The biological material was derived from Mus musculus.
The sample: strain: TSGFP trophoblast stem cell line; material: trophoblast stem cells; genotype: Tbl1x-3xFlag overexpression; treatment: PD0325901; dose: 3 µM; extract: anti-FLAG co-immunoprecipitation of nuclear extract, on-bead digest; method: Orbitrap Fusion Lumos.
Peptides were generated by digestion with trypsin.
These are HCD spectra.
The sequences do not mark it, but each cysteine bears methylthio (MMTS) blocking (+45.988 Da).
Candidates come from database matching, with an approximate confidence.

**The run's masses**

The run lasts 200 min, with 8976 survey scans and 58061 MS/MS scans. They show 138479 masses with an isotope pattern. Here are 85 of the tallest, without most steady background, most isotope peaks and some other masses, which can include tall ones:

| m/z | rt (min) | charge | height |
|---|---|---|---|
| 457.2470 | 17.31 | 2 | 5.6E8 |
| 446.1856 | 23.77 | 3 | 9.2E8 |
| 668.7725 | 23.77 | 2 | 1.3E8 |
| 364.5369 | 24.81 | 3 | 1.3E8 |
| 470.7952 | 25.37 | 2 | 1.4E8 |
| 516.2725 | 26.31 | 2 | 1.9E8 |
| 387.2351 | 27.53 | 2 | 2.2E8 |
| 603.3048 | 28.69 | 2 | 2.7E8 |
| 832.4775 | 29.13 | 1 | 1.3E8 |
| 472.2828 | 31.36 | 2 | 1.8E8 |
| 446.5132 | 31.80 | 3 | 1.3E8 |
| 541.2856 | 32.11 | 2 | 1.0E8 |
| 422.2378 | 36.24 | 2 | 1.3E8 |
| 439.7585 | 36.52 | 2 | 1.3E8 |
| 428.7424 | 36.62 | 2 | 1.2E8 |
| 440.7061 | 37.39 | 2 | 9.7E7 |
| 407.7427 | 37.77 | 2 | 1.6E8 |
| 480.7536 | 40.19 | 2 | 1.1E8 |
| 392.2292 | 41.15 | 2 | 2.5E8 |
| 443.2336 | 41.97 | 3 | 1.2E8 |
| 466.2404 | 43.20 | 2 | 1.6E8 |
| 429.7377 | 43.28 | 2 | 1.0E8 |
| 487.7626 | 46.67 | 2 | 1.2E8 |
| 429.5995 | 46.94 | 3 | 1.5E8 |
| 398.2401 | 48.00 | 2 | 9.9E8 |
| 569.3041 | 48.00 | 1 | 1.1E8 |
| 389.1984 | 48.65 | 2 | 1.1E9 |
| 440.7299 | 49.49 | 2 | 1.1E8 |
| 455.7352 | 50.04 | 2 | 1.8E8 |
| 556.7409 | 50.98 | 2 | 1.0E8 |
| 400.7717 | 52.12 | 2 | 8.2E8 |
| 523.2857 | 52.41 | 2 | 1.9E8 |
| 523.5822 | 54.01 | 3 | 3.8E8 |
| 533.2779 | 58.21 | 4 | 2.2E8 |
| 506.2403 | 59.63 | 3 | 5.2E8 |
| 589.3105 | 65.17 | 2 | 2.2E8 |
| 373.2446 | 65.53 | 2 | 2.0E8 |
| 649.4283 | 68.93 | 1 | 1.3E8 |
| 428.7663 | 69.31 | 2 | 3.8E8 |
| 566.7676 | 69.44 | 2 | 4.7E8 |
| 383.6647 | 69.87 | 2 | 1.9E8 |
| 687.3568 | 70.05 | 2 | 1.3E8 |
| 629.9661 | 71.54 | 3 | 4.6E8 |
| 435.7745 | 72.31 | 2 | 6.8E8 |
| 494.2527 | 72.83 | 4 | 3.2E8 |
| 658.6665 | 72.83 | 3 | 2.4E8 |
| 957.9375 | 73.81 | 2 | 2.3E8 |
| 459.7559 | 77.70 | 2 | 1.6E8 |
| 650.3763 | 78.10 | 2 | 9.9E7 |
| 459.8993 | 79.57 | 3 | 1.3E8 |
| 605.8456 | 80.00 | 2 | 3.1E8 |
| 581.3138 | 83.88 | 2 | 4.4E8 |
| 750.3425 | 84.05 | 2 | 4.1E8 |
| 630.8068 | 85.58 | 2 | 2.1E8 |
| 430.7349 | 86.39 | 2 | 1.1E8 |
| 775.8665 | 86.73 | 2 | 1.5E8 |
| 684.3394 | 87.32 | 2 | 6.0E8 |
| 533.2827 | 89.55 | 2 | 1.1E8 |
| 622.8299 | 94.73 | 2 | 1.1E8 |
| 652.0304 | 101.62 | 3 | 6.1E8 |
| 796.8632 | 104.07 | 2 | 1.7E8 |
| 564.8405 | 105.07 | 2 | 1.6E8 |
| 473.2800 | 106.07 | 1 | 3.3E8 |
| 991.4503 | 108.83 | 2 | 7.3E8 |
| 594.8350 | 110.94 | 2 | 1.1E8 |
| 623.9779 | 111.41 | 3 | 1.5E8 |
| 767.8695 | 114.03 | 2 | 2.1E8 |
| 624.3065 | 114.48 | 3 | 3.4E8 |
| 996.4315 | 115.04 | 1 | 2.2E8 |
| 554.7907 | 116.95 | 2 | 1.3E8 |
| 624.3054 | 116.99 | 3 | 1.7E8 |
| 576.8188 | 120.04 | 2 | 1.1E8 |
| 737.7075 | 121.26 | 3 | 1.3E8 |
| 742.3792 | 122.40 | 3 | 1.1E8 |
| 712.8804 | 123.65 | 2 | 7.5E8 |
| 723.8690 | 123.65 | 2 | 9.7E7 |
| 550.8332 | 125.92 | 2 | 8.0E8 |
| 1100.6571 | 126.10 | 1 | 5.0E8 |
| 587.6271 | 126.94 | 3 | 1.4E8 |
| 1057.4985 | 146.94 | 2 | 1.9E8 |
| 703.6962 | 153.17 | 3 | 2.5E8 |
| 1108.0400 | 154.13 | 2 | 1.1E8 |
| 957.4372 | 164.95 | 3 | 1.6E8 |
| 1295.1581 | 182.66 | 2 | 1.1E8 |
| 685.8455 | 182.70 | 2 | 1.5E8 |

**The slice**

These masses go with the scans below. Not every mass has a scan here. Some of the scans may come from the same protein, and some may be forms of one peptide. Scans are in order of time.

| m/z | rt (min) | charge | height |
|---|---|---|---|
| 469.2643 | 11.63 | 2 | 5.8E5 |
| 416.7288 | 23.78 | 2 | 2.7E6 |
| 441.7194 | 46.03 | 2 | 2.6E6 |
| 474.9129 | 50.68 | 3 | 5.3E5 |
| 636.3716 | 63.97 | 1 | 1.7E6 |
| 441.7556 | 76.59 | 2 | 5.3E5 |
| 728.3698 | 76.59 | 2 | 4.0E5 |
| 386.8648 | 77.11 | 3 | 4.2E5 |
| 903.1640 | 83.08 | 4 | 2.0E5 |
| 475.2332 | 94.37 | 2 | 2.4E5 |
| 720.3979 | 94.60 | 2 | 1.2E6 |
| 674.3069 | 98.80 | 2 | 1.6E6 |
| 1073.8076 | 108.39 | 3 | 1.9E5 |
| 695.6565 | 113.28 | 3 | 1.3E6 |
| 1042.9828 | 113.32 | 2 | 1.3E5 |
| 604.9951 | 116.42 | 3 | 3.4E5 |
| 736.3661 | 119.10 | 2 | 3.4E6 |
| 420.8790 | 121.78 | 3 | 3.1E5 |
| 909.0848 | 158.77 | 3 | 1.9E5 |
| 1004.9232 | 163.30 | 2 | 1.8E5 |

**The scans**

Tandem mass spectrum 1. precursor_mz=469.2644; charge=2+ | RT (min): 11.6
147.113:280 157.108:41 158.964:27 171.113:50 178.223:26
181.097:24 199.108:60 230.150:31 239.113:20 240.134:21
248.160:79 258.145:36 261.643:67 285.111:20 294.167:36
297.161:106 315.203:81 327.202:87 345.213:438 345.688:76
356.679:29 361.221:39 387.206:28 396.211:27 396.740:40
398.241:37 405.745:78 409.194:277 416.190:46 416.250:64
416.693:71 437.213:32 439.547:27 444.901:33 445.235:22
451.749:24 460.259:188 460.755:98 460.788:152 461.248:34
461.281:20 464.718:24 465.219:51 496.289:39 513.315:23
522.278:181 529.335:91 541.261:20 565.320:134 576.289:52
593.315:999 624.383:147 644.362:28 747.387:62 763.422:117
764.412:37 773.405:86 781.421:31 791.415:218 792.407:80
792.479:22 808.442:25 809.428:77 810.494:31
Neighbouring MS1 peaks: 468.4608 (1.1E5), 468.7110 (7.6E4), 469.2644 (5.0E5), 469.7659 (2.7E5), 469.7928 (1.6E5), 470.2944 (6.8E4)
Match: RHDLAPTK, confident, 99%
Explained peaks:
ion	m/z
y1	147.11
int. PT-CO	171.11
int. PT-H2O	181.10
int. PT	199.11
y2-H2O	230.15
y2	248.16
b4++	261.64
b2	294.17
b5++	297.16
y3-H2O	327.20
y3	345.21
b6++	345.69
b7-H2O++	387.21
b7++	396.21
y4-H2O	398.24
b3	409.19
y4	416.25
int. HDLA	437.21
p-H2O++	460.26
p-NH3++	460.76
b4	522.28
y5	529.34
a5	565.32
b5-NH3	576.29
b5	593.32
y6	644.36
a7	763.42
b7-H2O	773.41
y7	781.42
b7	791.42

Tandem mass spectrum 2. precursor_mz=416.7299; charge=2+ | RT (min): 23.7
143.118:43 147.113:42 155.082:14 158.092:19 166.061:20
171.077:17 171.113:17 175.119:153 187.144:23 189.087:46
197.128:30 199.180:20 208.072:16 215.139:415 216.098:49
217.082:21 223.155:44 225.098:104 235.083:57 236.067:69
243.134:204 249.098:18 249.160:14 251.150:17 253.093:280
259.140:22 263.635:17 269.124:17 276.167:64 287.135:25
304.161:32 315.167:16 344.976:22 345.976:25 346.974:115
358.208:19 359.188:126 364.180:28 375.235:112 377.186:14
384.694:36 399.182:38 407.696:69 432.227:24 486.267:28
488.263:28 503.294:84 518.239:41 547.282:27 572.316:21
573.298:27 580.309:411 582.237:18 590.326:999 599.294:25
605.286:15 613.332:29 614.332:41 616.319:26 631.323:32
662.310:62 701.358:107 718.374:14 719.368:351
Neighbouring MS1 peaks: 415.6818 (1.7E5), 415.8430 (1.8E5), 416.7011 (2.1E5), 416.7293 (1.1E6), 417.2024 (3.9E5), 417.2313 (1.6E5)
Match: LESQVTR, confident, 99%
Explained peaks:
ion	m/z
y1-NH3	158.09
y1	175.12
int. ES-CO	189.09
a2	215.14
int. SQ	216.10
int. ES	217.08
b2	243.13
y2-NH3	259.14
y2	276.17
int. SQV	315.17
y3-NH3	358.21
y3	375.24
y4-NH3	486.27
y4	503.29
y5-H2O	572.32
y5-NH3	573.30
y5	590.33
y6-H2O	701.36
y6	719.37

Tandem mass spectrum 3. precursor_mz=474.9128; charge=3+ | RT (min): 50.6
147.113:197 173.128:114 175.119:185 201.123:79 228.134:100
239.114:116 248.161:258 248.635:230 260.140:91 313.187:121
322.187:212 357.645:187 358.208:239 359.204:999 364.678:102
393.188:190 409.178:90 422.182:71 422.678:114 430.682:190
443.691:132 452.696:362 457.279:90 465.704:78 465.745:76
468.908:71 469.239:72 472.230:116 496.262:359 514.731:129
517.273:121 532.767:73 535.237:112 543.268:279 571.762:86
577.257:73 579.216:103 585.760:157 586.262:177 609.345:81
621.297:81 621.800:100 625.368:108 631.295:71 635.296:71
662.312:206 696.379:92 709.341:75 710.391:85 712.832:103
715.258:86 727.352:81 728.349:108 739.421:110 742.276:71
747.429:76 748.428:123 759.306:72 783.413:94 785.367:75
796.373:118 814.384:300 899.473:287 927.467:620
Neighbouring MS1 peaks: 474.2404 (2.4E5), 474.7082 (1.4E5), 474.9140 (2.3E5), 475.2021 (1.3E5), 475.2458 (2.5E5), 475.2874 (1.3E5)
Match: RWEAPSSLHPSR, confident, 99%
Explained peaks:
ion	m/z
y1	175.12
y4++	248.64
y3	359.20
p-H2O+++	468.91
p-NH3+++	469.24
b3	472.23
y4	496.26
b9++	532.77
b4	543.27
y5	609.35
y6	696.38
b6-H2O	709.34
b6	727.35
y7	783.41
b7-H2O	796.37
b7	814.38
a8	899.47
b8	927.47

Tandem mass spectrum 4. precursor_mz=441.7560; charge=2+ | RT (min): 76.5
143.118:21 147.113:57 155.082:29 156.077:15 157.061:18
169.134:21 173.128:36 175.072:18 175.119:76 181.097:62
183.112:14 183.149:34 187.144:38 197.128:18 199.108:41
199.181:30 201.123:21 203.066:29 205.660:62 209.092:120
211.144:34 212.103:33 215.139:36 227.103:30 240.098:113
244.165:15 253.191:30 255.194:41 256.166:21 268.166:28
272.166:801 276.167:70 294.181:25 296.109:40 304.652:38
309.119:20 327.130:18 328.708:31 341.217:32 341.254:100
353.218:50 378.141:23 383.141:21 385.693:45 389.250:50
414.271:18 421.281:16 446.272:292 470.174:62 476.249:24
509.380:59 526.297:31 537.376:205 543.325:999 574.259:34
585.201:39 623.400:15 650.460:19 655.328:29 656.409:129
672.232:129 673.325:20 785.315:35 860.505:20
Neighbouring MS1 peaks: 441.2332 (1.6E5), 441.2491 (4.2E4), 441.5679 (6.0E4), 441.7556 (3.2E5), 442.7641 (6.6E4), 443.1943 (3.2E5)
Match: EPLPGLTR, confident, 99%
Explained peaks:
ion	m/z
int. PG	155.08
y1	175.12
int. PL-CO	183.15
int. LT-CO	187.14
int. LT-H2O	197.13
a2	199.11
b2-H2O	209.09
int. PL	211.14
int. LT	215.14
b2	227.10
int. LPG	268.17
y5++	272.17
y2	276.17
y6++	328.71
y3	389.25
y4	446.27
b5-H2O	476.25
y5-NH3	526.30
y5	543.33
y6	656.41

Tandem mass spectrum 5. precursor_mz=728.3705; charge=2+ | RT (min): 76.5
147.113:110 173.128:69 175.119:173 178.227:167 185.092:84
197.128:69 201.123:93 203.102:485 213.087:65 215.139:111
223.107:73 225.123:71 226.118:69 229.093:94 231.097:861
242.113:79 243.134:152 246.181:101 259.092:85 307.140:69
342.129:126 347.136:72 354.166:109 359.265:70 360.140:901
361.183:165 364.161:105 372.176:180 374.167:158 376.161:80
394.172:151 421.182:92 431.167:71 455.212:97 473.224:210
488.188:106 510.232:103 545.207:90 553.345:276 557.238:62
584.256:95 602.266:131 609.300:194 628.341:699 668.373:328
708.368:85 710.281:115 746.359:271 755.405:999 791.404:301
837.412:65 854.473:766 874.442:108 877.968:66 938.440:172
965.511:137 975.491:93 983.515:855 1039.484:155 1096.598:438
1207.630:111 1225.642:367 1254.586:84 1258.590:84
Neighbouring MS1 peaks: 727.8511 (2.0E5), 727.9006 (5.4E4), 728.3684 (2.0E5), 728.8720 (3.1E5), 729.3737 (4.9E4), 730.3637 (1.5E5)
Match: TEELEVSN[Deamidated]GHLVK, confident, 99%
Explained peaks:
ion	m/z
y1	147.11
a2	203.10
b2-H2O	213.09
int. EL-CO	215.14
int. EL-H2O	225.12
b2	231.10
int. EL	243.13
y2	246.18
int. EE	259.09
b3-H2O	342.13
int. EEL-H2O	354.17
y3	359.27
b3	360.14
int. EEL	372.18
b4-H2O	455.21
b4	473.22
y5	553.35
b5-H2O	584.26
b5	602.27
y6	668.37
y7	755.41
y8	854.47
y9-H2O	965.51
y9	983.52
y10	1096.60
y11-H2O	1207.63
y11	1225.64

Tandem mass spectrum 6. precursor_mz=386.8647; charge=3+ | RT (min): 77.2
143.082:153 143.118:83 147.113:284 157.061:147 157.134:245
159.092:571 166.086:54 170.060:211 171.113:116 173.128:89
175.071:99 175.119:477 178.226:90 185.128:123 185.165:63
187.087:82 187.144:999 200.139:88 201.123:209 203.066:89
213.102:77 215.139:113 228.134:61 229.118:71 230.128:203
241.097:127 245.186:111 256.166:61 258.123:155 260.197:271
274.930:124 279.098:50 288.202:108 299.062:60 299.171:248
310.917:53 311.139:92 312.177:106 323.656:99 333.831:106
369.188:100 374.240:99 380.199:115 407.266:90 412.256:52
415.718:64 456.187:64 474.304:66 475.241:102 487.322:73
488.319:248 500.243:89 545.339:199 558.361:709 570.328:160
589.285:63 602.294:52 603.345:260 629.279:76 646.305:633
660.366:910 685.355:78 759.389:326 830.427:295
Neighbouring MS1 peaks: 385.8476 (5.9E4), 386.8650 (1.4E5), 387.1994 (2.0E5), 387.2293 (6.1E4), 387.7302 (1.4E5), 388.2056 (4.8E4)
Match: AAWALGNYHR, confident, 99%
Explained peaks:
ion	m/z
b2	143.08
imm W	159.09
y1	175.12
y2	312.18
y5++	323.66
y6++	380.20
y7++	415.72
y3	475.24
y8-NH3++	500.24
y4	589.29
y5-NH3	629.28
y5	646.31
y6	759.39
y7	830.43

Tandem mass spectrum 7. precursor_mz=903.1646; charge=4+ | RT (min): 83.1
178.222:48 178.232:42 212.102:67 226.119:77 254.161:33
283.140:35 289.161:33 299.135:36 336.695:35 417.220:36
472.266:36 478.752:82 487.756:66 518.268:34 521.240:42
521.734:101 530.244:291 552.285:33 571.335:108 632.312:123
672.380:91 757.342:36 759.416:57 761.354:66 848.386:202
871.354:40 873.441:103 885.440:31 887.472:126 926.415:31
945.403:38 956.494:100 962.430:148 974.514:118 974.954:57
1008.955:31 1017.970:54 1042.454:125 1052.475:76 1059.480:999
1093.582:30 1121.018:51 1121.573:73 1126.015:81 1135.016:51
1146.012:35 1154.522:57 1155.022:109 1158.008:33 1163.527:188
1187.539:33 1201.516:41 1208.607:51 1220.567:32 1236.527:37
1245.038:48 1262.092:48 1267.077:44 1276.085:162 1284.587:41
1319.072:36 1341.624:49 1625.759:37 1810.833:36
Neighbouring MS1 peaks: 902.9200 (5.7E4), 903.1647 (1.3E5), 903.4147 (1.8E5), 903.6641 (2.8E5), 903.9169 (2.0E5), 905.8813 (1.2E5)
Match: RPFAVTSQSFSSNSEGQHSSFGPQPNSENTQNR, confident, 99%
Explained peaks:
ion	m/z
int. PN	212.10
int. PQ	226.12
b2	254.16
int. GPQ	283.14
y2	289.16
int. PNS	299.14
b6++	336.70
y3	417.22
b4	472.27
b9-H2O++	478.75
b9++	487.76
y4	518.27
y9-H2O++	521.24
y9-NH3++	521.73
y9++	530.24
b10-H2O++	552.29
b5	571.34
y5	632.31
b6	672.38
b7	759.42
y6	761.35
y7	848.39
b8	887.47
y8-NH3	945.40
b9-H2O	956.49
y8	962.43
b9	974.51
b19-H2O++	1008.96
b19++	1017.97
y9-NH3	1042.45
b20-H2O++	1052.48
y9	1059.48
a10	1093.58
b10	1121.57
b21-H2O++	1126.02
b21++	1135.02
b22-H2O++	1154.52
b22-NH3++	1155.02
y21++	1158.01
b22++	1163.53
y10	1187.54
y22++	1201.52
b11	1208.61
y23-NH3++	1236.53
y23++	1245.04
b24-H2O++	1267.08
b24++	1276.09
y11	1284.59
y12	1341.62
b15	1625.76
b17	1810.83

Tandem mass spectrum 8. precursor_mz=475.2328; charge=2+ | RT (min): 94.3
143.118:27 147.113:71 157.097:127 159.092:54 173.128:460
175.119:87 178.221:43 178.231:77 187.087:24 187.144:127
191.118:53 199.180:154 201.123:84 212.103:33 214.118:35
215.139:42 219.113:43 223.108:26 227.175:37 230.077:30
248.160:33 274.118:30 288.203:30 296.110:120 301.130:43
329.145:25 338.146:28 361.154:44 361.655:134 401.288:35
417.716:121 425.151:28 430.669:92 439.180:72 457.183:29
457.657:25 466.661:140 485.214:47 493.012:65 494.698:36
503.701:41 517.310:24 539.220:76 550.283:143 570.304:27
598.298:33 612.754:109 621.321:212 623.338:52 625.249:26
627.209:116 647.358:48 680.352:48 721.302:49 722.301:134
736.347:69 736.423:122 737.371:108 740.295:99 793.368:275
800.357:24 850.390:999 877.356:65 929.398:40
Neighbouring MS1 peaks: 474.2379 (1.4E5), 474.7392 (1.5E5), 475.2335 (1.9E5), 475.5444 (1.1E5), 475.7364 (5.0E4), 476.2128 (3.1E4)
Match: VGGDACLLR, confident, 99%
Explained peaks:
ion	m/z
b2	157.10
y1	175.12
b3	214.12
int. GGD	230.08
y2	288.20
b4	329.15
y3	401.29
y4	550.28
y5	621.32
y6	736.35
y7	793.37
y8	850.39

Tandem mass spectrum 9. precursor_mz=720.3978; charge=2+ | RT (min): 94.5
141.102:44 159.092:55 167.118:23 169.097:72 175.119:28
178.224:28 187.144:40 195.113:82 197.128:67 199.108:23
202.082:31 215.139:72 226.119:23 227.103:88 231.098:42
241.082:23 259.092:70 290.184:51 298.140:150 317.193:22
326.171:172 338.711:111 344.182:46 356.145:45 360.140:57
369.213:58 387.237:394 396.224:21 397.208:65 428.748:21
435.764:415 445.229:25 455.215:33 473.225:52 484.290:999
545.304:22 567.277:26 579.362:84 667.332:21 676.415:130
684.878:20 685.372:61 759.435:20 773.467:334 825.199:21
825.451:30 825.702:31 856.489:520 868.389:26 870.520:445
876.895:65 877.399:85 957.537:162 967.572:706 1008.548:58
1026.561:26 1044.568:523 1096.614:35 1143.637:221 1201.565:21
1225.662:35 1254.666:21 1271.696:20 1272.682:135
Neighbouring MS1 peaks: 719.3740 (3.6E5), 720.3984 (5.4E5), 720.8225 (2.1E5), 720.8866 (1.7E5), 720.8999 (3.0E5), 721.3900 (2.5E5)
Match: LTEEPPPPPPLPR, confident, 99%
Explained peaks:
ion	m/z
int. PP-CO	167.12
y1	175.12
a2	187.14
int. PP	195.11
b2-H2O	197.13
int. EP-CO	199.11
b2	215.14
int. EP	227.10
int. TE	231.10
int. EE-H2O	241.08
int. EE	259.09
b3-H2O	326.17
y6++	338.71
b3	344.18
int. EEP	356.15
int. TEE	360.14
y7++	387.24
y8++	435.76
a4	445.23
b4-H2O	455.22
b4	473.23
y9++	484.29
y5	579.36
b6	667.33
y6	676.42
y7	773.47
y8	870.52
y9	967.57
y10	1096.61
y11	1225.66

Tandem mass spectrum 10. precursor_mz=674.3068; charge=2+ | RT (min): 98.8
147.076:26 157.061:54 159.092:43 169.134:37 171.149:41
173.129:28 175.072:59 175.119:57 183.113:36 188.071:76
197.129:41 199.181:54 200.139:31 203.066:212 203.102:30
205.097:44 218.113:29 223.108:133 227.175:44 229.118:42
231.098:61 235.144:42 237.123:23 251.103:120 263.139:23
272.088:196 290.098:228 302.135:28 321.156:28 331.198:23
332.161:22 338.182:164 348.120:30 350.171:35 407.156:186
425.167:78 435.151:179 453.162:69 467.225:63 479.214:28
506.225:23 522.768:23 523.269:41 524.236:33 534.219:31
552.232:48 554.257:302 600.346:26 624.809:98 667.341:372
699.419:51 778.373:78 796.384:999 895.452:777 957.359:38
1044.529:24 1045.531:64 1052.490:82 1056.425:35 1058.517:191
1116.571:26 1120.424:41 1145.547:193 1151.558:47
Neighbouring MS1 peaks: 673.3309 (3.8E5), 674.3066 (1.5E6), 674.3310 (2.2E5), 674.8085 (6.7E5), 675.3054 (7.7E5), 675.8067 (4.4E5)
Match: SDSYVELSEYR, confident, 99%
Explained peaks:
ion	m/z
a2	175.07
y1	175.12
b2	203.07
int. SY-CO	223.11
int. VE	229.12
int. YV-CO	235.14
int. SY	251.10
int. YV	263.14
b3-H2O	272.09
b3	290.10
y2-NH3	321.16
int. SYV-H2O	332.16
y2	338.18
int. SYV	350.17
a4	425.17
b4-H2O	435.15
b4	453.16
y3	467.23
int. SYVE	479.21
a5	524.24
b5-H2O	534.22
b5	552.23
y4	554.26
y5	667.34
y6-H2O	778.37
y6	796.38
y7	895.45
y8	1058.52
y9	1145.55

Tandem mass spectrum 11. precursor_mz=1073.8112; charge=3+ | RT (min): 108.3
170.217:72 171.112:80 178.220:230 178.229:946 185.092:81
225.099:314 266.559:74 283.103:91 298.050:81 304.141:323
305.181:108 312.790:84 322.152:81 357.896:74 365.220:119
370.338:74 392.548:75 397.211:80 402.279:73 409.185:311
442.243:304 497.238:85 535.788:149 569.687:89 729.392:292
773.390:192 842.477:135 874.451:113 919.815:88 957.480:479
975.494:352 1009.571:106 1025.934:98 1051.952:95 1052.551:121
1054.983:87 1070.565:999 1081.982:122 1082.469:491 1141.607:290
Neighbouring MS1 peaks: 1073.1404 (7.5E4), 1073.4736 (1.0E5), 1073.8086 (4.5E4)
Match: no reliable match

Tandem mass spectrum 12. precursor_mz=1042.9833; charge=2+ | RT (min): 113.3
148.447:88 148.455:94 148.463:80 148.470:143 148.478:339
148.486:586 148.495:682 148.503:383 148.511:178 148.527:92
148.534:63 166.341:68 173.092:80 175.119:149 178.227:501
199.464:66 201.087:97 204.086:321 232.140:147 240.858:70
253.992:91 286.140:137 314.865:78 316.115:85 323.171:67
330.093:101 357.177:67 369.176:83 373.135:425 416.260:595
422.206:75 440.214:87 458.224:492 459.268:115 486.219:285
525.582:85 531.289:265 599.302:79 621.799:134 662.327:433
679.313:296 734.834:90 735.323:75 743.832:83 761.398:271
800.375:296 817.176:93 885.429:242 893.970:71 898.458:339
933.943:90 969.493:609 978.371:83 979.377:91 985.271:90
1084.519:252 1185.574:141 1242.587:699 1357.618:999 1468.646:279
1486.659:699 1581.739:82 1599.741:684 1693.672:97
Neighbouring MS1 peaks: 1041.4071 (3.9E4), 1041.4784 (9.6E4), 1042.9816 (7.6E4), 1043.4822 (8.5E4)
Match: AEDGILEN[Deamidated]GTDAHVMDLQR, confident, 99%
Explained peaks:
ion	m/z
a2	173.09
y1	175.12
b2	201.09
int. DGI	286.14
b3	316.12
int. DLQ	357.18
b4	373.14
y3	416.26
a5	458.22
b5	486.22
y4	531.29
b6	599.30
y11++	621.80
y5	662.33
y12++	679.31
y13-H2O++	734.83
y13-NH3++	735.32
y13++	743.83
y6	761.40
y14++	800.38
y16++	885.43
y7	898.46
y17-H2O++	933.94
y8	969.49
y9	1084.52
y10	1185.57
y11	1242.59
y12	1357.62
y13-H2O	1468.65
y13	1486.66
y14-H2O	1581.74
y14	1599.74

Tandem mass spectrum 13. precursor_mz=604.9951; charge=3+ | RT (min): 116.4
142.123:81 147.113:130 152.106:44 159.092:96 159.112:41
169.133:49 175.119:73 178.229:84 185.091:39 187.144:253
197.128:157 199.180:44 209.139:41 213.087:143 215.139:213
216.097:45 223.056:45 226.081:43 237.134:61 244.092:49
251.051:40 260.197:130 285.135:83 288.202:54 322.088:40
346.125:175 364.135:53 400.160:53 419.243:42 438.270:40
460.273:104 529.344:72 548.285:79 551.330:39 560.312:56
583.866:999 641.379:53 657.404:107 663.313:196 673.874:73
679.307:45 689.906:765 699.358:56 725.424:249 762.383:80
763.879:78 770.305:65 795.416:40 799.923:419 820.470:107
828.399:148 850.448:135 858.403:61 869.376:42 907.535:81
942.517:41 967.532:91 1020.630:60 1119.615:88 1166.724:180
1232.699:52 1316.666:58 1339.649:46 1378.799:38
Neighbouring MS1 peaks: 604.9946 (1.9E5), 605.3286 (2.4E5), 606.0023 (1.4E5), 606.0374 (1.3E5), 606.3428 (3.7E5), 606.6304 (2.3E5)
Match: LTCAPDPSTVRPVAVLK, confident, 99%
Explained peaks:
ion	m/z
y1	147.11
int. PS	185.09
a2	187.14
b2-H2O	197.13
int. PD	213.09
b2	215.14
int. TC-CO	223.06
int. TC	251.05
y2	260.20
int. TCA	322.09
b3-H2O	346.13
b3	364.14
y11++	583.87
y12++	641.38
y13++	689.91
y14++	725.42
y15++	799.92
y16++	850.45
y11	1166.72
y13	1378.80

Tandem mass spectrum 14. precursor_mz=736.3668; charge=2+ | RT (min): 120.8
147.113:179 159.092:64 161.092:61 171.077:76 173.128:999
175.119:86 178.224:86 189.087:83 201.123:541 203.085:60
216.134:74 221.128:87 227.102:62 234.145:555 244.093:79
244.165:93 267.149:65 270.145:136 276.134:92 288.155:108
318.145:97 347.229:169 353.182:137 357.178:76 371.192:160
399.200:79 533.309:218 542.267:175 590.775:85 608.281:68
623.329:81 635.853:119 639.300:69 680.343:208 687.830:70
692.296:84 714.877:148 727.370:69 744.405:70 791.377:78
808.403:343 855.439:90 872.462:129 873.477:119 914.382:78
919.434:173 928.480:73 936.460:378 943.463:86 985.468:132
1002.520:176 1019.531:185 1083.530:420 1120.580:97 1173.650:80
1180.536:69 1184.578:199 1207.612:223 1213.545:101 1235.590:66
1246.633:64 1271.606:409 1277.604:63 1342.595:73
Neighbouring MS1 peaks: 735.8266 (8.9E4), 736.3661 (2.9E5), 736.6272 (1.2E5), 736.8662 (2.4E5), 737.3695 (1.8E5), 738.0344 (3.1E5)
Match: unidentified

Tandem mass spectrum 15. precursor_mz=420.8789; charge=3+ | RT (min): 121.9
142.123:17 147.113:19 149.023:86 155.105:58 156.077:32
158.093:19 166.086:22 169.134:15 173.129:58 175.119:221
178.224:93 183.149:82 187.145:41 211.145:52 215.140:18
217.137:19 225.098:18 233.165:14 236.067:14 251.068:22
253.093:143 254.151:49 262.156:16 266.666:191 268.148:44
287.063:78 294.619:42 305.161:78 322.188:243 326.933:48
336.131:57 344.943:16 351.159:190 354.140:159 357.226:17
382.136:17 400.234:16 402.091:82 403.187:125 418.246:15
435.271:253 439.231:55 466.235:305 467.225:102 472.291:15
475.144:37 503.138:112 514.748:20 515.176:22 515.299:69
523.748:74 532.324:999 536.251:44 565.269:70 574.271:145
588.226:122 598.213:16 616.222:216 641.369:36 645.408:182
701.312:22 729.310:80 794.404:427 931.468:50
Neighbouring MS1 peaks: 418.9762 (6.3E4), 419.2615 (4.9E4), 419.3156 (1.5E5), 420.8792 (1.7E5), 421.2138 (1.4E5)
Match: LTDHCLPLFR, confident, 99%
Explained peaks:
ion	m/z
y1-NH3	158.09
y1	175.12
int. LP-CO	183.15
a2	187.15
int. LP	211.15
b2	215.14
int. DH-CO	225.10
int. DH	253.09
y4++	266.67
int. HC	287.06
y2-NH3	305.16
y2	322.19
int. TDH-H2O	336.13
int. TDH	354.14
int. DHC	402.09
y3-NH3	418.25
y3	435.27
a4	439.23
y7++	466.24
b4	467.23
int. TDHC	503.14
y8-H2O++	514.75
int. DHCL	515.18
y4-NH3	515.30
y8++	523.75
y4	532.32
y9-H2O++	565.27
y9++	574.27
a5	588.23
b5-H2O	598.21
b5	616.22
y5	645.41
a6	701.31
b6	729.31
y6	794.40
y7	931.47

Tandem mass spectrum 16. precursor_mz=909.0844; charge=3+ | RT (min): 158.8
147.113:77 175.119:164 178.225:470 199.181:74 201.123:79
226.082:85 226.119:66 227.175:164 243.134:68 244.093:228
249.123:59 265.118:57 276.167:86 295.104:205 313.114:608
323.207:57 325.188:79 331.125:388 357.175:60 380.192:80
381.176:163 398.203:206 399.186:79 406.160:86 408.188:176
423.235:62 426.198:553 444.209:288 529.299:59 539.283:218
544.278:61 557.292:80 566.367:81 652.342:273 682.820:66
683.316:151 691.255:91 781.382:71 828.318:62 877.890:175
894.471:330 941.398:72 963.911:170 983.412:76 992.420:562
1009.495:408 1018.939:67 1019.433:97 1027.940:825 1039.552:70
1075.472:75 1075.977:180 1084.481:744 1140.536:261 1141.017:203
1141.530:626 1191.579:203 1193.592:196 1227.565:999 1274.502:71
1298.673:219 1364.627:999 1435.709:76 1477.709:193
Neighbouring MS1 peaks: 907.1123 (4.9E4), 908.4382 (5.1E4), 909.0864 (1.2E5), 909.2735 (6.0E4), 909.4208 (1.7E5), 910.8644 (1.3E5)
Match: ENSLILAGGDCQLHSMDLETGAFTR picked at isotope +1, confident, 99%
Explained peaks:
ion	m/z
y1	175.12
int. LI-CO	199.18
int. SL	201.12
b2-H2O	226.08
int. LI	227.18
int. LE	243.13
b2	244.09
int. FT	249.12
y2	276.17
b3-H2O	313.11
b3	331.13
y3	423.24
b4-H2O	426.20
b4	444.21
a5	529.30
b5-H2O	539.28
b5	557.29
y6	652.34
y12++	682.82
y12++ M+1	683.32
y7	781.38
y15++	877.89
y8	894.47
y17++	963.91
y18-H2O++	983.41
y18++	992.42
y9	1009.50
y19-H2O++	1018.94
y19-NH3++	1019.43
y19++	1027.94
y20-H2O++	1075.47
y20-NH3++	1075.98
y20++	1084.48
y10	1140.54
y21++	1141.02
y11	1227.57
y12	1364.63
y13	1477.71

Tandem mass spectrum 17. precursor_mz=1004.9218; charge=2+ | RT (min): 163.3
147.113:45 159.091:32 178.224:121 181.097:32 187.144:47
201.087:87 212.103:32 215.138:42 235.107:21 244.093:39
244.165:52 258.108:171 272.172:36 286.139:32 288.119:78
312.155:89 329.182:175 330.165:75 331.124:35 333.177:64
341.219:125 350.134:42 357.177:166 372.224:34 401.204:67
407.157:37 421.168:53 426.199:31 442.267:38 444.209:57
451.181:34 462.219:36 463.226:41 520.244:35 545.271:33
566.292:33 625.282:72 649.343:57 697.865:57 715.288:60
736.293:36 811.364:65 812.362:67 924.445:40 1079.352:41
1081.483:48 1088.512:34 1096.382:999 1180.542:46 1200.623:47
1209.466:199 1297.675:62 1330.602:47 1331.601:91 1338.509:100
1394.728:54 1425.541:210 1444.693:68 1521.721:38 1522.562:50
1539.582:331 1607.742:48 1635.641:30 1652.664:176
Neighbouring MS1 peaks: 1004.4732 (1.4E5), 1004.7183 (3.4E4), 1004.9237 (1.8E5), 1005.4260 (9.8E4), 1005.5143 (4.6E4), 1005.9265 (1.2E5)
Match: AEGVINSEIPNCWECPR, confident, 99%
Explained peaks:
ion	m/z
imm W	159.09
b2	201.09
int. PN	212.10
b3	258.11
y2	272.17
int. EGV	286.14
a4	329.18
int. NSE	331.12
b4	357.18
y3	421.17
int. INSE	444.21
b6-H2O	566.29
y5	736.29
y8-NH3	1079.35
y8	1096.38
y9	1209.47
y10	1338.51
y11	1425.54
y12-NH3	1522.56
y12	1539.58
y13-NH3	1635.64
y13	1652.66
Probably mixed in: ITDAYLDQYLWYEADK [z=2] - y1 147.11, b2 215.14, b3 330.17, y3 333.18, b4 401.20, y4 462.22, y5 625.28, y6 811.36, y7 924.45, y10 1330.60

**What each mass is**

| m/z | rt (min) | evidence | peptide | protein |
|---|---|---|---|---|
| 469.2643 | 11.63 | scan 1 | RHDLAPTK | Leng8 |
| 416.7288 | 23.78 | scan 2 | LESQVTR | Lrrfip1 (or a close relative) |
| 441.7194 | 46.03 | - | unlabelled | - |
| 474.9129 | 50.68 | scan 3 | RWEAPSSLHPSR | Leng8 |
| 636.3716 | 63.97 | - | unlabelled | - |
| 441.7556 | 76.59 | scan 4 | EPLPGLTR | Leng8 |
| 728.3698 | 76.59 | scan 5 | TEELEVSN[Deamidated]GHLVK | Lrrfip1 (or a close relative) |
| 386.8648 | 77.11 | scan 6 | AAWALGNYHR | Leng8 |
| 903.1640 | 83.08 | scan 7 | RPFAVTSQSFSSNSEGQHSSFGPQPNSENTQNR | Leng8 |
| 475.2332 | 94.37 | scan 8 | VGGDACLLR | Fbxl19 |
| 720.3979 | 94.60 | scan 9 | LTEEPPPPPPLPR | Fbxl19 |
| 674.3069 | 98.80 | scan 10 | SDSYVELSEYR | Ncbp2 |
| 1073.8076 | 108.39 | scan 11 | unlabelled | - |
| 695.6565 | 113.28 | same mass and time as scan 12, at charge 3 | AEDGILEN[Deamidated]GTDAHVMDLQR | Lrrfip1 (or a close relative) |
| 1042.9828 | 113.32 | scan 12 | AEDGILEN[Deamidated]GTDAHVMDLQR | Lrrfip1 (or a close relative) |
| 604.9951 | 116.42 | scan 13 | LTCAPDPSTVRPVAVLK | Leng8 |
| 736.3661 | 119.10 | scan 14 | unlabelled | - |
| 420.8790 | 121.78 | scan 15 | LTDHCLPLFR | Fbxl19 |
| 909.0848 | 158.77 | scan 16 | ENSLILAGGDCQLHSMDLETGAFTR picked at isotope +1 | Thoc6 |
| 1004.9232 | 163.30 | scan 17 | AEGVINSEIPNCWECPR | Fbxl19 |

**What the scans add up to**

- Scans 1, 3, 4, 6, 7 and 13: 6 peptides of Leukocyte receptor cluster member 8 homolog (Leng8, Q8CBY3). These scans cover residues 242-274, 339-346, 357-368, 483-490, 565-581 and 705-714 of its 785 residues.
- Scans 2, 5 and 12: 3 peptides of Isoform 2 of Leucine-rich repeat flightless-interacting protein 1 (Lrrfip1, Q3UZ39-2). These scans cover residues 513-531, 561-567 and 600-612 of its 628 residues. Each could also come from a close relative.
- Scans 8, 9, 15 and 17: 4 peptides of F-box/LRR-repeat protein 19 (Fbxl19, Q6PB97). These scans cover residues 111-127, 162-174, 221-229 and 620-629 of its 674 residues.